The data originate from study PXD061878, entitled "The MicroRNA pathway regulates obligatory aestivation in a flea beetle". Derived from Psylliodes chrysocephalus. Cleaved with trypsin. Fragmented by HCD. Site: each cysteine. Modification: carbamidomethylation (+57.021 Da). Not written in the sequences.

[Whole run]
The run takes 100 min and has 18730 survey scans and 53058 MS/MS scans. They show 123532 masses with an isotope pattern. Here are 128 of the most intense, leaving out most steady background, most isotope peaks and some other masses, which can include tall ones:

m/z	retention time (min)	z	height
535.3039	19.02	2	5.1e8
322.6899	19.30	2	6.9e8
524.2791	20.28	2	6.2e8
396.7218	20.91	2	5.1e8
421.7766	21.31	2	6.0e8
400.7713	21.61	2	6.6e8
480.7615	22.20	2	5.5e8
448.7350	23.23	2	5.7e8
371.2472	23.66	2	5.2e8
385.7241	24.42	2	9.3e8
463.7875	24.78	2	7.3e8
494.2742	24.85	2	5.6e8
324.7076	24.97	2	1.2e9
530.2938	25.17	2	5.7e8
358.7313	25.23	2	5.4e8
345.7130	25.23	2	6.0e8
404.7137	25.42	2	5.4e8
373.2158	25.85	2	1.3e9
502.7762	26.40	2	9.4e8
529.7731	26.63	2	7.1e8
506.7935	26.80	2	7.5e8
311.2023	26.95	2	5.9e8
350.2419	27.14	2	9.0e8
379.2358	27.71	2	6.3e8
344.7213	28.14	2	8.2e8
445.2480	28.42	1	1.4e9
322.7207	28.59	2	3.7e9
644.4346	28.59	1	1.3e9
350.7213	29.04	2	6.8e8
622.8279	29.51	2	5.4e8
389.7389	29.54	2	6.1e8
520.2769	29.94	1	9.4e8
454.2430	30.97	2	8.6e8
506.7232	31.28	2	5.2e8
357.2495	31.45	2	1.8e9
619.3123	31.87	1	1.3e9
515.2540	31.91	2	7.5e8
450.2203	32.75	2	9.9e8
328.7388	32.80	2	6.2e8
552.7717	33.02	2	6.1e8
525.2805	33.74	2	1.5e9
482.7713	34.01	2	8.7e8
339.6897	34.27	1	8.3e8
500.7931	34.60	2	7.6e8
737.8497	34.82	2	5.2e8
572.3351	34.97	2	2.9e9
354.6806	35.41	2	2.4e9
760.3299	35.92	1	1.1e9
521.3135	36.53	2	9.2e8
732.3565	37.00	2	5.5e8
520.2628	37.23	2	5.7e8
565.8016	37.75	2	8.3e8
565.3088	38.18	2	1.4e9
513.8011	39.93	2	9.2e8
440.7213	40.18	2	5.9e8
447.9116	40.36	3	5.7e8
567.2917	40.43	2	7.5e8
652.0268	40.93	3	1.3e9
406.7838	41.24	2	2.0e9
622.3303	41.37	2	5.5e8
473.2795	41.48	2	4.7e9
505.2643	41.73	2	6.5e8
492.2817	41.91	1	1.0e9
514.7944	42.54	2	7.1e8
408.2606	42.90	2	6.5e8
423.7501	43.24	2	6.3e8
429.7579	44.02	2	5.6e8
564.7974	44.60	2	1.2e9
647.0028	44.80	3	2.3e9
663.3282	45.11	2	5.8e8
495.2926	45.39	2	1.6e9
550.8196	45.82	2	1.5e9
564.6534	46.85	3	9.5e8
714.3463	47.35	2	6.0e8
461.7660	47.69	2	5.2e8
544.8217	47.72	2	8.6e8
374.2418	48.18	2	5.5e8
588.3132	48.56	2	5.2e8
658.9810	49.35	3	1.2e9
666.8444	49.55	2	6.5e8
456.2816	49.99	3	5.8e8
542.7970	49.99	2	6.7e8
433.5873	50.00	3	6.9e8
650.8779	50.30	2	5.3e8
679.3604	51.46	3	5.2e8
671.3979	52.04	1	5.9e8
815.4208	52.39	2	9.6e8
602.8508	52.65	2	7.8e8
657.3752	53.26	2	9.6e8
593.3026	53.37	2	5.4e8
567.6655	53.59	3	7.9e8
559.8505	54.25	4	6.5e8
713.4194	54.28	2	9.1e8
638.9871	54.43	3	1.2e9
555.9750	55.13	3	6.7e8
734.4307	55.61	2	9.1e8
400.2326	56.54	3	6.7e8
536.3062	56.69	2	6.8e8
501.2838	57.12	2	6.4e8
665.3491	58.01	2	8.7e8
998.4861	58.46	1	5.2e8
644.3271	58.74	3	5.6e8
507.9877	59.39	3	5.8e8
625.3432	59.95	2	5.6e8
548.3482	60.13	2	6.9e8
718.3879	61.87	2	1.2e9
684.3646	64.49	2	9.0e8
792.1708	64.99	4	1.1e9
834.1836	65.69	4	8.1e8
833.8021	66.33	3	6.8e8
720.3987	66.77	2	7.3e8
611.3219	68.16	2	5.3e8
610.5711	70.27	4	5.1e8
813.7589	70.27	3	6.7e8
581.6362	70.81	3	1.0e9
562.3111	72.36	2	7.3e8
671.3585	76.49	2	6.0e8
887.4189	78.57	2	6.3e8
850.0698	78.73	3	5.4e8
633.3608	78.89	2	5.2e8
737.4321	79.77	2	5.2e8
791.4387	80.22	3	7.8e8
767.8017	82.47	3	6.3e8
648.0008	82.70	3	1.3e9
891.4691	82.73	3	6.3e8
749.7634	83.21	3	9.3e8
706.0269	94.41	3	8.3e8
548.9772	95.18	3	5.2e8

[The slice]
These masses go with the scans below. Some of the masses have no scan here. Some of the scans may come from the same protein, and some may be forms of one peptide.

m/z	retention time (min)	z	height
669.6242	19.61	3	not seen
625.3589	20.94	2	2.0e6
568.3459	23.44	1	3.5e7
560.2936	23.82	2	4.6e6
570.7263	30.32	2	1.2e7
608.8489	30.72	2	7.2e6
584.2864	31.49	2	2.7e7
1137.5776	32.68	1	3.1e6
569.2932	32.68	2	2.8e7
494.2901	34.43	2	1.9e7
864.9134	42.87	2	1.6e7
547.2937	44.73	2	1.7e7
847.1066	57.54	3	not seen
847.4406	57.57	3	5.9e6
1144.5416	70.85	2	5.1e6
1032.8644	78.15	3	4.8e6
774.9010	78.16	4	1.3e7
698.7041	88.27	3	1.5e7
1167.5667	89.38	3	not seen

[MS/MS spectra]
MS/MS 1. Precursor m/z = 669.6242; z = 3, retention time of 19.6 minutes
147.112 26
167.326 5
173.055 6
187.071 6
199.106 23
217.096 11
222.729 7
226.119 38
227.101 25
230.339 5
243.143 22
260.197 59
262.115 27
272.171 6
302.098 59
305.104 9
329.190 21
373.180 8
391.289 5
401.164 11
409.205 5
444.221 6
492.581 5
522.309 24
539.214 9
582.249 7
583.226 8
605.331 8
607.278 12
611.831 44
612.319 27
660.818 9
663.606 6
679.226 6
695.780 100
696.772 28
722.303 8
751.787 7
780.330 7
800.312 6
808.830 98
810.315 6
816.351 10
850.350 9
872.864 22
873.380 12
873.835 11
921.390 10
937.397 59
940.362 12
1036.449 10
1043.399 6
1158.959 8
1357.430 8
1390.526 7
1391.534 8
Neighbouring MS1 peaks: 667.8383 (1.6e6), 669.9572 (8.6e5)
Candidate peptides:
* FNKPEPESHCNMCDLK selected as M+1 99%
From: C2H2-type domain-containing protein (PSYICH_LOCUS9423, A0A9P0CY45)
Annotated peaks: y11(2+) = 695.780, y13(2+) = 808.830, y2 = 260.197, b2 = 262.115, y1 = 147.112, int PE = 227.101, int PE-CO = 199.106, int NK = 243.143, y14(2+) = 872.864, y7 = 940.362, b14(2+) = 873.835, b15-H2O(2+) = 921.390, y8(2+) = 539.214, b3-NH3 = 373.180, y11 isotope = 1391.534, y6 = 780.330, y14(3+) = 582.249, y11 = 1390.526, y12-NH3(2+) = 751.787, p-NH3(3+) = 663.606, y13-NH3(2+) = 800.312

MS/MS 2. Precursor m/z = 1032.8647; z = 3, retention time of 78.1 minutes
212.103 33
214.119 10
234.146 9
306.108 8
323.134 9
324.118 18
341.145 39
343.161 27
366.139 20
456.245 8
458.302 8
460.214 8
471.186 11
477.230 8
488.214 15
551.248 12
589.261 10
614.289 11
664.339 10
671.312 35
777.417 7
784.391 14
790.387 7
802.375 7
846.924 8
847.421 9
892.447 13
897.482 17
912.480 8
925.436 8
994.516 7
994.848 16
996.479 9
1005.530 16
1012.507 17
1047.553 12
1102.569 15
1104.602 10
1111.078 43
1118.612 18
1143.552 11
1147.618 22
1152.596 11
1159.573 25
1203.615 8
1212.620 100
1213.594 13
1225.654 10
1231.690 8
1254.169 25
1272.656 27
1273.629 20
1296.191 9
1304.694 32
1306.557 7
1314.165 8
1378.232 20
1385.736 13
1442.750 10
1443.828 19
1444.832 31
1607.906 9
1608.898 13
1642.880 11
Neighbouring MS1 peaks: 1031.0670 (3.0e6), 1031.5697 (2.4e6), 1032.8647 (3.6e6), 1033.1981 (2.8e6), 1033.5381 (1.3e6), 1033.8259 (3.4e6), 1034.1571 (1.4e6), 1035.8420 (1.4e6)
Candidate peptides:
* NPEFTGGVSLGGHSLGSLILFDLLGHQDSK selected as M+1 99%
From: Uncharacterized protein (PSYICH_LOCUS4432, A0A9P0GA08)
Annotated peaks: b3 = 341.145, y6 = 671.312, b2 = 212.103, y26(2+) = 1304.694, y11 = 1272.656, y25(2+) = 1254.169, y10 = 1159.573, y22(2+) = 1147.618, y27(2+) = 1378.232, b3-NH3 = 324.118, y9 = 1012.507, y8 = 897.482, y29(3+) isotope = 994.848, b4 = 488.214, y7 = 784.391, y12 = 1385.736, y20(2+) = 1047.553, b4-NH3 = 471.186, y5 = 614.289, y15 = 1642.880, y28(2+) = 1442.750, b5 = 589.261, int GGV = 214.119, y24(2+) = 1225.654, b3-H2O = 323.134, b18-NH3(2+) = 847.421, y2 = 234.146, y26-NH3(2+) = 1296.191, y4 = 477.230, b18-H2O(2+) = 846.924, y29(3+) = 994.516, b17-H2O(2+) = 790.387, b8 = 802.375

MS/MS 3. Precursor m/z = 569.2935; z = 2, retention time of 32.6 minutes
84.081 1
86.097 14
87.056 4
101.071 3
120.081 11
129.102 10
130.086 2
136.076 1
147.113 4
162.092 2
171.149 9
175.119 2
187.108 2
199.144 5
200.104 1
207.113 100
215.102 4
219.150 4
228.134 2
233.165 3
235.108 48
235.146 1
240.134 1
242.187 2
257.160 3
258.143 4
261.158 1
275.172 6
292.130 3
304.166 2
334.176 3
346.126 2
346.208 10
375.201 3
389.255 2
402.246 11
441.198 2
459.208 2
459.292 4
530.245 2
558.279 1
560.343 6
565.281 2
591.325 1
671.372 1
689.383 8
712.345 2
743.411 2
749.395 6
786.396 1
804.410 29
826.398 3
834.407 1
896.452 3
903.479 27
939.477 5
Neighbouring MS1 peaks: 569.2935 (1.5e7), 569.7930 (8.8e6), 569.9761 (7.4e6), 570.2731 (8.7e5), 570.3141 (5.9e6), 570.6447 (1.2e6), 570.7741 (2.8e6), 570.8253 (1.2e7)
Candidate peptides:
* SFVDETLAQK 99%
From: C2H2-type domain-containing protein (PSYICH_LOCUS9423, A0A9P0CY45)
Annotated peaks: a2 = 207.113, b2 = 235.108, y7 = 804.410, y8 = 903.479, imm(L/I) = 86.097, imm(F) = 120.081, y1-H2O = 129.102, y3 = 346.208, y6 = 689.383, y5 = 560.343, y2 = 275.172, y2-NH3 = 258.143, y4 = 459.292, y1 = 147.113, int VD = 215.102, y2-H2O = 257.160, b3 = 334.176, imm(Q) = 101.071, y1-NH3 = 130.086, int DET = 346.126, int DETL = 459.208, int VD-CO = 187.108, y6-H2O = 671.372, int AQ = 200.104, y7-H2O = 786.396, imm(K-NH3) = 84.081

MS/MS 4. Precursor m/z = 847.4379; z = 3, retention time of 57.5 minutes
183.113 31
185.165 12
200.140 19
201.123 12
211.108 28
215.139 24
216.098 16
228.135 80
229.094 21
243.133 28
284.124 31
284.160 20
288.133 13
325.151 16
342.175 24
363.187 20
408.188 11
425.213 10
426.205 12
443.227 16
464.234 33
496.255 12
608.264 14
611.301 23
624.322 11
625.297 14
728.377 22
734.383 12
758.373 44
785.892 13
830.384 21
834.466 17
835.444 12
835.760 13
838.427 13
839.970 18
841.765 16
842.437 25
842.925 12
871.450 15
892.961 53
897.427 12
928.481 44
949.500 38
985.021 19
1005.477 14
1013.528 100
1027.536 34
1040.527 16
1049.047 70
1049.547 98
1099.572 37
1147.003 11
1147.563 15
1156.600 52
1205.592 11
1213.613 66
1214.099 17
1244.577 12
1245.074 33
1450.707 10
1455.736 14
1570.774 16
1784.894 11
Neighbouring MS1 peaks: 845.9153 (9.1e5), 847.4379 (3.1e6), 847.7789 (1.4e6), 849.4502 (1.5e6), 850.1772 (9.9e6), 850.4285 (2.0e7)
Candidate peptides:
* LNNTAGAITLDNKGEVGIFFTSEK selected as M+1 99%
From: Uncharacterized protein (PSYICH_LOCUS11277, A0A9P0D297)
Annotated peaks: y19(2+) = 1013.528, y20(2+) isotope = 1049.547, b2 = 228.135, y20(2+) = 1049.047, y11 = 1213.613, y16(2+) = 892.961, y10 = 1156.600, y6 = 758.373, y8 = 928.481, y17(2+) = 949.500, y21(2+) = 1099.572, y9 = 1027.536, y4 = 464.234, b2-NH3 = 211.108, y15(2+) = 842.437, b3 = 342.175, int IT = 215.139, y5 = 611.301, y13(2+) = 728.377, int NN = 229.094, y3 = 363.187, a2 = 200.140, y18(2+) = 985.021, b4 = 443.227, y14 = 1570.774, int NT = 216.098, b3-NH3 = 325.151, y20-NH3(2+) = 1040.527, y7 = 871.450, y13 = 1455.736, b7-NH3 = 625.297, y14(2+) = 785.892, b5-H2O = 496.255, b4-NH3 = 426.205, y16 = 1784.894, b4-H2O = 425.213

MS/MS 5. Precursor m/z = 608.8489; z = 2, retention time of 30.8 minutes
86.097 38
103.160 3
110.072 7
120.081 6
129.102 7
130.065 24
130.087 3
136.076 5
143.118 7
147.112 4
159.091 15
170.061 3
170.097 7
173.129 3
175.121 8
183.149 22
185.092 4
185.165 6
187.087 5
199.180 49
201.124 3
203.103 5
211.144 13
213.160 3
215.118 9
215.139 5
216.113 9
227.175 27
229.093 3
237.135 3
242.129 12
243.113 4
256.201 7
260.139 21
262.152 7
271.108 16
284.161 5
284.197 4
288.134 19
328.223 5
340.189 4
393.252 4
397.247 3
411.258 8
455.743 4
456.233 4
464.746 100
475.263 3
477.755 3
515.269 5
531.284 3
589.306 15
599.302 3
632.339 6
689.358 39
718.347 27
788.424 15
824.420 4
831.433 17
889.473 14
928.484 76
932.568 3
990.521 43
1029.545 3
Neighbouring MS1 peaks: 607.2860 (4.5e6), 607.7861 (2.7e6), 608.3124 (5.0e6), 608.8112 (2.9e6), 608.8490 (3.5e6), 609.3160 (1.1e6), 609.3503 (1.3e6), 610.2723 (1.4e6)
Candidate peptides:
* IITTVGTELNR 99%
From: Uncharacterized protein (PSYICH_LOCUS4432, A0A9P0GA08)
Annotated peaks: a2 = 199.180, y9 = 990.521, y6 = 689.358, imm(L/I) = 86.097, b2 = 227.175, y7 = 788.424, y8 = 889.473, y1 = 175.121, b4-H2O = 411.258, y5 = 632.339, b3 = 328.223, y4 = 531.284
Another precursor seems to contribute: WTPLENNVSR, 2+, precursor 608.31. Ions: y2 = 262.152, b2 = 288.134, y4 = 475.263, y5 = 589.306, y6 = 718.347, y7 = 831.433, y8 = 928.484

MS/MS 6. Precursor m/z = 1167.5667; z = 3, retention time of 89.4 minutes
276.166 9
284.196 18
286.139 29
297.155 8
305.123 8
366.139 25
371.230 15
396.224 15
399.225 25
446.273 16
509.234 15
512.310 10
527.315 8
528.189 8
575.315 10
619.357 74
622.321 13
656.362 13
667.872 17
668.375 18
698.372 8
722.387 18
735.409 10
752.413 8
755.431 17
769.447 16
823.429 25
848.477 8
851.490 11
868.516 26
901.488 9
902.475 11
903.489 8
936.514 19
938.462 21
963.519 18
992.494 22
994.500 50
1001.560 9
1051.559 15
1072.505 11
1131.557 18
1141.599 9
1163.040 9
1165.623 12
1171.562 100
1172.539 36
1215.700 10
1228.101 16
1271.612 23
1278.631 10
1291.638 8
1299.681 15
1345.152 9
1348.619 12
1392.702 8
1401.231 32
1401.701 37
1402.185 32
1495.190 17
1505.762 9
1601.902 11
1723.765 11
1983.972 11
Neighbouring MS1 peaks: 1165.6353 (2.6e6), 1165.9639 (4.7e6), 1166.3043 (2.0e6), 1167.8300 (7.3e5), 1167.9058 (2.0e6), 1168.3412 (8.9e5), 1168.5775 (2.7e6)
Candidate peptides:
* GLDILGENFSLPTCPSFFNIFHPYDPIAYR 99%
From: Uncharacterized protein (PSYICH_LOCUS4432, A0A9P0GA08)
Annotated peaks: y19(2+) = 1171.562, y5 = 619.357, y8 = 994.500, y23(2+) = 1402.185, b3 = 286.139, b4 = 399.225, y21(2+) = 1271.612, y16(2+) = 992.494, int ILG = 284.196, y9 = 1131.557, y25(2+) = 1495.190, y20(2+) = 1228.101, a4 = 371.230, y17(2+) = 1072.505, y16 = 1983.972, y10 = 1278.631, b5 = 512.310, y12 = 1505.762, y22(2+) = 1345.152, b11-H2O = 1141.599, y19-NH3(2+) = 1163.040, b7 = 698.372

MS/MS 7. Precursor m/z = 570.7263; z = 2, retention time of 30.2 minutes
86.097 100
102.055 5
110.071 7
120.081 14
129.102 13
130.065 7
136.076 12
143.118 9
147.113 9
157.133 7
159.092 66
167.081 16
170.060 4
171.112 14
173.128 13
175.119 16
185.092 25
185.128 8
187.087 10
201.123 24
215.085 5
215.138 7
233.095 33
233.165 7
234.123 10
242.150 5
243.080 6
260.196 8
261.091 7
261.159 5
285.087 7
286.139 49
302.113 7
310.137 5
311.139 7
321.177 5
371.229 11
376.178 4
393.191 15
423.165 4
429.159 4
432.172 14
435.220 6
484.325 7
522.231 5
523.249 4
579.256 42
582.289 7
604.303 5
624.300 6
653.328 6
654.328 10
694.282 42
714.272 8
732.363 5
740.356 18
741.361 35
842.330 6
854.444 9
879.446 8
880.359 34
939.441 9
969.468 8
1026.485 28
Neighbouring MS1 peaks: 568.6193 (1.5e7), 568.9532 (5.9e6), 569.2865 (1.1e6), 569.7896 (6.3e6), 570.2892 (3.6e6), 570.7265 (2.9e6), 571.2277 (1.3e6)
Candidate peptides:
* EMWDGESMR 99%
From: C2H2-type domain-containing protein (PSYICH_LOCUS9423, A0A9P0CY45)
Annotated peaks: imm(W) = 159.092, y6 = 694.282, y5 = 579.256, y7 = 880.359, a2 = 233.095, y1 = 175.119, y3 = 393.191, y7-NH3(2+) = 432.172, b2 = 261.091, b2-H2O = 243.080, a1 = 102.055, y4 = 522.231, b3-H2O = 429.159
Another precursor seems to contribute: LGDISAFNSSK, 2+, precursor 569.79. Ions: y1 = 147.113, b2 = 171.112, b3 = 286.139, y3 = 321.177, y4 = 435.220, y5 = 582.289, y6 = 653.328, y7 = 740.356

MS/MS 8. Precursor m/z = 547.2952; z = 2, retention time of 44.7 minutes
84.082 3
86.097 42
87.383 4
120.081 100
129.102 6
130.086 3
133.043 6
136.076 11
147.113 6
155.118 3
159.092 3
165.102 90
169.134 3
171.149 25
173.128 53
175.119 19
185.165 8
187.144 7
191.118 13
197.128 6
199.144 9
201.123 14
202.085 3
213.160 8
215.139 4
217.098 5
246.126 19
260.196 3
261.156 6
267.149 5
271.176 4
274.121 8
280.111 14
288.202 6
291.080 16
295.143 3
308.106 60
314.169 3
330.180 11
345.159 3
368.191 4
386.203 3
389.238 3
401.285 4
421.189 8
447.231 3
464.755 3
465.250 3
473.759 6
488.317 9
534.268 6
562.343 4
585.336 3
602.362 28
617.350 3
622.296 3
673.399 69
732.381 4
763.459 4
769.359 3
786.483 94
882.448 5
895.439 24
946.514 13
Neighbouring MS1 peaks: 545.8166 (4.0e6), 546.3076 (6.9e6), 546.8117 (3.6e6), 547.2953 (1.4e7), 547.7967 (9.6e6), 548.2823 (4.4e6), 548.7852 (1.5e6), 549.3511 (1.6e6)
Candidate peptides:
* FCLANSIIR 99%
From: Uncharacterized protein (PSYICH_LOCUS11277, A0A9P0D297)
Annotated peaks: imm(F) = 120.081, y7 = 786.483, y6 = 673.399, b2 = 308.106, int SI-CO = 173.128, imm(L/I) = 86.097, y5 = 602.362, y1 = 175.119, int CL-CO = 246.126, a2 = 280.111, int SI = 201.123, y8 = 946.514, y4 = 488.317, int CL = 274.121, b3 = 421.189, y8(2+) = 473.759, imm(C(cam)) = 133.043, y2 = 288.202, y2-NH3 = 271.176, y3 = 401.285, int CLA = 345.159, y8-NH3(2+) = 465.250, y8-H2O(2+) = 464.755, int LANS = 386.203, y5-NH3 = 585.336

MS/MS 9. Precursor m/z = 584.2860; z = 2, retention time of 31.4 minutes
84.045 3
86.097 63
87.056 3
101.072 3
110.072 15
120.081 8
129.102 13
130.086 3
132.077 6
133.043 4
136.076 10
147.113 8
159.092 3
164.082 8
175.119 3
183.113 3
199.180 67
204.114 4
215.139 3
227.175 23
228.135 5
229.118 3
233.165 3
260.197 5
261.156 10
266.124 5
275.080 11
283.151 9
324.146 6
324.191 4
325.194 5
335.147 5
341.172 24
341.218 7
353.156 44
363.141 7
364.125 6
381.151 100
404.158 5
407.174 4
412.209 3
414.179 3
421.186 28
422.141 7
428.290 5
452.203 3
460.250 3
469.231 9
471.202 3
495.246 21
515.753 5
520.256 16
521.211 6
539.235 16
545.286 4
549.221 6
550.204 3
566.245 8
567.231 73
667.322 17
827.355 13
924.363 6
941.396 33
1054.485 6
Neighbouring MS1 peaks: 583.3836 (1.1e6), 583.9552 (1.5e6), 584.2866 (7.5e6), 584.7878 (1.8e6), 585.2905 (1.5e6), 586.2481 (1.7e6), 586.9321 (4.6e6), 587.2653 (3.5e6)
Candidate peptides:
* LLNCFVCNK 99%
From: C2H2-type domain-containing protein (PSYICH_LOCUS9423, A0A9P0CY45)
Annotated peaks: a2 = 199.180, imm(L/I) = 86.097, y7 = 941.396, y3 = 421.186, b2 = 227.175, y5 = 667.322, y4 = 520.256, y6 = 827.355, y1-H2O = 129.102, y2 = 261.156, imm(F) = 120.081, y1 = 147.113, b3 = 341.218, y8 = 1054.485, y7-NH3 = 924.363, y3-NH3 = 404.158, int CFV = 407.174, imm(C(cam)) = 133.043, b3-NH3 = 324.191, y6(2+) = 414.179, imm(N) = 87.056, y7(2+) = 471.202, y1-NH3 = 130.086

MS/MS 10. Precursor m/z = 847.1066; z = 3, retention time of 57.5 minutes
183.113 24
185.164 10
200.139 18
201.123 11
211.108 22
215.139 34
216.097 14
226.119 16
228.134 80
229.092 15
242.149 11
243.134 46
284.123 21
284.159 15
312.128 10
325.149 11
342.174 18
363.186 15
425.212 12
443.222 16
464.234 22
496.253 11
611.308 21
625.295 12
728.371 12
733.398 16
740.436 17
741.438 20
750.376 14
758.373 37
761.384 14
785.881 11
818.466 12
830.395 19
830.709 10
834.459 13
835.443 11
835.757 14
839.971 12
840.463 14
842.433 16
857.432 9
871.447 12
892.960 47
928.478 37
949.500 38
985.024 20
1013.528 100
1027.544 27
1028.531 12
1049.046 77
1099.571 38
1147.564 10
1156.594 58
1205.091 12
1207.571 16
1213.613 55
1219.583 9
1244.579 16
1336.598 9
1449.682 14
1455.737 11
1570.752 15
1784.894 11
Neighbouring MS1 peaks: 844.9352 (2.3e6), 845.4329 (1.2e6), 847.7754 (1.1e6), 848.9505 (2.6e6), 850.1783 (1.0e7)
Candidate peptides:
* LNNTAGAITLDNKGEVGIFFTSEK 99%
From: Uncharacterized protein (PSYICH_LOCUS11277, A0A9P0D297)
Annotated peaks: y19(2+) = 1013.528, b2 = 228.134, y20(2+) = 1049.046, y10 = 1156.594, y11 = 1213.613, y16(2+) = 892.960, y21(2+) = 1099.571, y17(2+) = 949.500, y6 = 758.373, y8 = 928.478, int IT = 215.139, y9 = 1027.544, b2-NH3 = 211.108, y4 = 464.234, y5 = 611.308, y18(2+) = 985.024, b3 = 342.174, a2 = 200.139, b4 = 443.222, y15(2+) = 842.433, int NN = 229.092, y3 = 363.186, y14 = 1570.752, int NT = 216.097, y7 = 871.447, b7-NH3 = 625.295, y23-NH3(2+) = 1205.091, b4-H2O = 425.212, y13(2+) = 728.371, int GAI = 242.149, y16 = 1784.894, y13 = 1455.737, y14(2+) = 785.881, b5-H2O = 496.253, b3-NH3 = 325.149, y22-H2O(2+) = 1147.564

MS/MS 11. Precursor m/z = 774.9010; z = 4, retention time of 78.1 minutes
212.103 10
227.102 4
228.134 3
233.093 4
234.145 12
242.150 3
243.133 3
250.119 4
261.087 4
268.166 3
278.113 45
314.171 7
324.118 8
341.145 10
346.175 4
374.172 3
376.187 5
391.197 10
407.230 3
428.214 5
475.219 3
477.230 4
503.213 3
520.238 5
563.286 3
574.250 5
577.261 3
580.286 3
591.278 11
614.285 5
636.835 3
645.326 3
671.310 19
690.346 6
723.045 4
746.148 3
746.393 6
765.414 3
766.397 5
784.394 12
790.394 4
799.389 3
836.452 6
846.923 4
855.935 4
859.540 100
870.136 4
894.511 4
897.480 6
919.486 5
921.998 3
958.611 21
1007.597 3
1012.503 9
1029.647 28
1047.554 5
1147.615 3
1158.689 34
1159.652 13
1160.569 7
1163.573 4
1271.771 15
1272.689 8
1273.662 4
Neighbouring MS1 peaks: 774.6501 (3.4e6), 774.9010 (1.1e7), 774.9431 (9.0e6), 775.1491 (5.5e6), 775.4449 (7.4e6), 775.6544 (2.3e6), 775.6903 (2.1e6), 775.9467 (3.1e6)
Candidate peptides:
* NPEFTGGVSLGGHSLGSLILFDLLGHQDSK selected as M+1 99%
From: Uncharacterized protein (PSYICH_LOCUS4432, A0A9P0GA08)
Annotated peaks: y6 = 671.310, y2 = 234.145, y7 = 784.394, b2 = 212.103, b3 = 341.145, y9 = 1012.503, b3-NH3 = 324.118, y25(3+) = 836.452, y8 = 897.480, y5 = 614.285, y20(2+) = 1047.554, y7-H2O = 766.397, int LFD = 376.187, b18-H2O(2+) = 846.923, y26(3+) = 870.136, y4 = 477.230, b18(2+) = 855.935, y17(2+) = 921.998, int PEF = 374.172, b17(2+) = 799.389, int PEFT = 475.219, y22(2+) = 1147.615, y22(3+) = 765.414, int LGG = 228.134, y11(2+) = 636.835, y10(2+) = 580.286

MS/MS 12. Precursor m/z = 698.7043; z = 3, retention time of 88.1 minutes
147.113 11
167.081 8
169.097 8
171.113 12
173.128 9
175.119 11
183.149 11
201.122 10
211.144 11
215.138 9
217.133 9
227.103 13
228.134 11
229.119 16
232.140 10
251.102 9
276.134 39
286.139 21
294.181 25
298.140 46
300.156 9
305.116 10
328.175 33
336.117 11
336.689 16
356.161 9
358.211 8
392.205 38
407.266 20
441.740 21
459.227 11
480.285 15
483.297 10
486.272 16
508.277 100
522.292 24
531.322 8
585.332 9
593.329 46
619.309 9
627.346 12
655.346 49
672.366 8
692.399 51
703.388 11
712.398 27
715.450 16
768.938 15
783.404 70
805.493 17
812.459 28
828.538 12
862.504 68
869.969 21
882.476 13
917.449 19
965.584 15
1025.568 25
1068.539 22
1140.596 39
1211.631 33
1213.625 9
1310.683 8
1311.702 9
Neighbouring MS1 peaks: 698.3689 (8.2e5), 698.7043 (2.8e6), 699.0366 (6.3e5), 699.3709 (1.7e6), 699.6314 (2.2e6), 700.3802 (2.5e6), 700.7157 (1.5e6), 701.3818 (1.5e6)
Candidate peptides:
* [Gln->pyro-Glu]-QMLDSLEESIHITVNILR 90%
From: C2H2-type domain-containing protein (PSYICH_LOCUS9423, A0A9P0CY45)
Annotated peaks: y14(2+) = 812.459, y12(2+) = 712.398, y15(2+) = 869.969, y6 = 715.450, y13(2+) = 768.938, y8 = 965.584, y7 = 828.538, y12-H2O(2+) = 703.388, y1 = 175.119, y8(2+) = 483.297, b3 = 356.161, y9-NH3(2+) = 531.322

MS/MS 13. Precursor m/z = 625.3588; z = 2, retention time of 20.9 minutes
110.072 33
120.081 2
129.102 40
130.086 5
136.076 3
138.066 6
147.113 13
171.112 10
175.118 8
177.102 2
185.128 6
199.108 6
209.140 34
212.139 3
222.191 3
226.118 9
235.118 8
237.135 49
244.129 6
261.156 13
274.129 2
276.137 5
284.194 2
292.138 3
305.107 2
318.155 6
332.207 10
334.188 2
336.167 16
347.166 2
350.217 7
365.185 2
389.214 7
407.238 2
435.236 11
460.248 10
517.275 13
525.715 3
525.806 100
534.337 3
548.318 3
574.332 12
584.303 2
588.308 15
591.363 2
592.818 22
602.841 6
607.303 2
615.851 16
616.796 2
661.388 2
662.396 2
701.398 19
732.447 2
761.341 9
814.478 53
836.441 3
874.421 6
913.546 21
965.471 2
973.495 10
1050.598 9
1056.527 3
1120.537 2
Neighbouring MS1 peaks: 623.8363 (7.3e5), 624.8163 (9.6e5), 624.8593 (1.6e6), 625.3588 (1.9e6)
Candidate peptides:
* TPHVLLAGAGANK selected as M+1 99%
From: Uncharacterized protein (PSYICH_LOCUS11277, A0A9P0D297)
Annotated peaks: y11(2+) = 525.806, y9 = 814.478, int HV = 237.135, y1-H2O = 129.102, int HV-CO = 209.140, imm(H) = 110.072, y10 = 913.546, y8 = 701.398, b3 = 336.167, p-H2O(2+) = 615.851, y7 = 588.308, y1 = 147.113, y2 = 261.156, y6 = 517.275, y12(2+) = 574.332, b4 = 435.236, y5 = 460.248, a2 = 171.112, y11 = 1050.598, int PH = 235.118, int HVL = 350.217, y4 = 389.214, y2-NH3 = 244.129, b2 = 199.108, int LA = 185.128, b3-H2O = 318.155, y1-NH3 = 130.086, b5 = 548.318, a4 = 407.238, int PHV = 334.188, b7 = 732.447

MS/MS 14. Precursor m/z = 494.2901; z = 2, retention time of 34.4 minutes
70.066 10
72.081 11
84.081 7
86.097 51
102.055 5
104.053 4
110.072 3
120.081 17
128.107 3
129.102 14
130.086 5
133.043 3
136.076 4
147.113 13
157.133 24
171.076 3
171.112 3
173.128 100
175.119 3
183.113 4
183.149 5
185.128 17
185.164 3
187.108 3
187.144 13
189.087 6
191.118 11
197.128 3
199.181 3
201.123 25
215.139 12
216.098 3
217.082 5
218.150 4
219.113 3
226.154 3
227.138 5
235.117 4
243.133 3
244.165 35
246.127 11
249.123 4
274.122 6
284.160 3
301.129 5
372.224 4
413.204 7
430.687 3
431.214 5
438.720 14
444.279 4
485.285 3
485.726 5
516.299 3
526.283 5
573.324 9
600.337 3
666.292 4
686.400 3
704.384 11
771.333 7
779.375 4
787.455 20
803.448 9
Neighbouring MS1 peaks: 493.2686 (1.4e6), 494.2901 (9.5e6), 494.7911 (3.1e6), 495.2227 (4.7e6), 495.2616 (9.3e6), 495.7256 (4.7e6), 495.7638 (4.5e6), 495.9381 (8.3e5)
Candidate peptides:
* SITLESIPK 99%
From: Uncharacterized protein (PSYICH_LOCUS4432, A0A9P0GA08)
Annotated peaks: a2 = 173.128, imm(L/I) = 86.097, y2 = 244.165, b2 = 201.123, y7 = 787.455, y1-H2O = 129.102, int IT-CO = 187.144, y1 = 147.113, int IT = 215.139, imm(P) = 70.066, y5 = 573.324, imm(K-NH3) = 84.081, int ES-CO = 189.087, int TLES = 431.214, y1-NH3 = 130.086, y2-NH3 = 227.138, b5-H2O = 526.283, int ES = 217.082, imm(E) = 102.055, y4 = 444.279, b2-H2O = 183.113, y2-H2O = 226.154, int LE = 243.133, b3-H2O = 284.160, int IT-H2O = 197.128, p-H2O(2+) = 485.285

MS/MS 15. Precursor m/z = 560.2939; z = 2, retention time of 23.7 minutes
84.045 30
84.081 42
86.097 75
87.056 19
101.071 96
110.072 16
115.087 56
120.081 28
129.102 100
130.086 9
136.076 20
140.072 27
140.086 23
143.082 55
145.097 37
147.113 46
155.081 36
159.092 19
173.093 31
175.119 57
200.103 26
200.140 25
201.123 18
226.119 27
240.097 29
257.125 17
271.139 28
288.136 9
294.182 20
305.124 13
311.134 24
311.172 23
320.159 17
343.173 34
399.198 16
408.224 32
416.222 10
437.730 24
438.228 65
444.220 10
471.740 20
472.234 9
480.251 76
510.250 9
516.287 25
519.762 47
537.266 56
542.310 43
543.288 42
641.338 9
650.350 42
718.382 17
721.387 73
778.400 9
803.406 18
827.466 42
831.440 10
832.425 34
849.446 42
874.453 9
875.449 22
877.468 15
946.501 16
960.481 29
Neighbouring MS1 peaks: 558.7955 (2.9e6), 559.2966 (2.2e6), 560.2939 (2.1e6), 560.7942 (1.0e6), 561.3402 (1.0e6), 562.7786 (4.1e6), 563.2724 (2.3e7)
Candidate peptides:
* AAQQALENFK 99%
From: Uncharacterized protein (PSYICH_LOCUS11277, A0A9P0D297)
Annotated peaks: y1-H2O = 129.102, imm(Q) = 101.071, y8-H2O(2+) = 480.251, imm(L/I) = 86.097, y6 = 721.387, a2 = 115.087, y4 = 537.266, b2 = 143.082, y1 = 147.113, y5 = 650.350, imm(K-NH3) = 84.081, y7 = 849.446, y7-NH3 = 832.425, y3 = 408.224, imm(E-H2O) = 84.045, y8-NH3 = 960.481, b3 = 271.139, imm(F) = 120.081, y2 = 294.182, imm(N) = 87.056, b4 = 399.198, y7-H2O(2+) = 416.222, y7-H2O = 831.440, y1-NH3 = 130.086

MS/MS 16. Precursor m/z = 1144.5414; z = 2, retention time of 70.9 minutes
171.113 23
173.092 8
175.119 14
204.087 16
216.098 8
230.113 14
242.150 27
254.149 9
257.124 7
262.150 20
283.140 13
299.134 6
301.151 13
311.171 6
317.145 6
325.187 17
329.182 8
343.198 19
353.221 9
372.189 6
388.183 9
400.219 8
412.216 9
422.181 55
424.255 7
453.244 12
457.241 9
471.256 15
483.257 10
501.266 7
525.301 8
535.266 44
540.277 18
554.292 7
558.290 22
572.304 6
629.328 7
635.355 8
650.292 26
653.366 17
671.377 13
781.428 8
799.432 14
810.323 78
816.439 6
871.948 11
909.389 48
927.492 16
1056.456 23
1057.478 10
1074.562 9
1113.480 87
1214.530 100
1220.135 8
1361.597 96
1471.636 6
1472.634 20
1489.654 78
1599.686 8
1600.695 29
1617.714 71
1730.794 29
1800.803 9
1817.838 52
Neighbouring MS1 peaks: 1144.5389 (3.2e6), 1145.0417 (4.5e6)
Candidate peptides:
* AVATQSLQQFTGFVCDICSR 99%
From: C2H2-type domain-containing protein (PSYICH_LOCUS9423, A0A9P0CY45)
Annotated peaks: y10 = 1214.530, y11 = 1361.597, y9 = 1113.480, y12 = 1489.654, y6 = 810.323, y13 = 1617.714, y3 = 422.181, y15 = 1817.838, y7 = 909.389, y4 = 535.266, y14 = 1730.794, y13-NH3 = 1600.695, b3 = 242.150, y5 = 650.292, b2 = 171.113, y8 = 1056.456, b6 = 558.290, y2 = 262.150, y12-NH3 = 1472.634, b4 = 343.198, b6-H2O = 540.277, b7-H2O = 653.366, b4-H2O = 325.187, b9 = 927.492, b5 = 471.256, b8 = 799.432, y1 = 175.119, int TQ = 230.113, int ATQ = 301.151, int ATQ-H2O = 283.140, b7 = 671.377, b5-H2O = 453.244, int ATQS = 388.183, int QSLQ = 457.241, y15-NH3 = 1800.803, b10 = 1074.562, b8-H2O = 781.428, int AT = 173.092, int QS = 216.098, int QSL = 329.182, int VATQ = 400.219, int QQ = 257.124, int TQS-H2O = 299.134, int QSL-H2O = 311.171, y12-H2O = 1471.636, int TQS = 317.145

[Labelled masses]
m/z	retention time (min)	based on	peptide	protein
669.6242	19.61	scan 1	FNKPEPESHCNMCDLK selected as M+1	C2H2-type domain-containing protein (A0A9P0CY45)
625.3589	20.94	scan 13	TPHVLLAGAGANK selected as M+1	Uncharacterized protein (A0A9P0D297)
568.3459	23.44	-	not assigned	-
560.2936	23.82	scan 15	AAQQALENFK	Uncharacterized protein (A0A9P0D297)
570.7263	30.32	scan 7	EMWDGESMR	C2H2-type domain-containing protein (A0A9P0CY45)
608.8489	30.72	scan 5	IITTVGTELNR	Uncharacterized protein (A0A9P0GA08)
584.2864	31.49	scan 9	LLNCFVCNK	C2H2-type domain-containing protein (A0A9P0CY45)
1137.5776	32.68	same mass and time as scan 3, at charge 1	SFVDETLAQK	C2H2-type domain-containing protein (A0A9P0CY45)
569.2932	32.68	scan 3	SFVDETLAQK	C2H2-type domain-containing protein (A0A9P0CY45)
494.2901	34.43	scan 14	SITLESIPK	Uncharacterized protein (A0A9P0GA08)
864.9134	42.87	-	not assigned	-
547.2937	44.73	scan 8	FCLANSIIR	Uncharacterized protein (A0A9P0D297)
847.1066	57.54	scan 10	LNNTAGAITLDNKGEVGIFFTSEK	Uncharacterized protein (A0A9P0D297)
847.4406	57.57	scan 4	LNNTAGAITLDNKGEVGIFFTSEK selected as M+1	Uncharacterized protein (A0A9P0D297)
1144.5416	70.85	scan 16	AVATQSLQQFTGFVCDICSR	C2H2-type domain-containing protein (A0A9P0CY45)
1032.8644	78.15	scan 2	NPEFTGGVSLGGHSLGSLILFDLLGHQDSK selected as M+1	Uncharacterized protein (A0A9P0GA08)
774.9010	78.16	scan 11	NPEFTGGVSLGGHSLGSLILFDLLGHQDSK selected as M+1	Uncharacterized protein (A0A9P0GA08)
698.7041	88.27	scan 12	[Gln->pyro-Glu]-QMLDSLEESIHITVNILR	C2H2-type domain-containing protein (A0A9P0CY45)
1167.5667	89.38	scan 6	GLDILGENFSLPTCPSFFNIFHPYDPIAYR	Uncharacterized protein (A0A9P0GA08)

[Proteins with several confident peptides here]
- Scans 1, 3, 7, 9, 12 and 16: 6 peptides of C2H2-type domain-containing protein (PSYICH_LOCUS9423, A0A9P0CY45). These scans cover residues 189-206, 216-233, 257-272 and 389-418 of its 595 residues.
- Scans 2, 5, 6, 11 and 14: 4 peptides of Uncharacterized protein (PSYICH_LOCUS4432, A0A9P0GA08). These scans cover residues 630-638, 662-672, 681-710 and 778-807 of its 1023 residues.
- Scans 4, 8, 10, 13 and 15: 4 peptides of Uncharacterized protein (PSYICH_LOCUS11277, A0A9P0D297). These scans cover residues 142-154, 173-182, 261-269 and 292-315 of its 344 residues.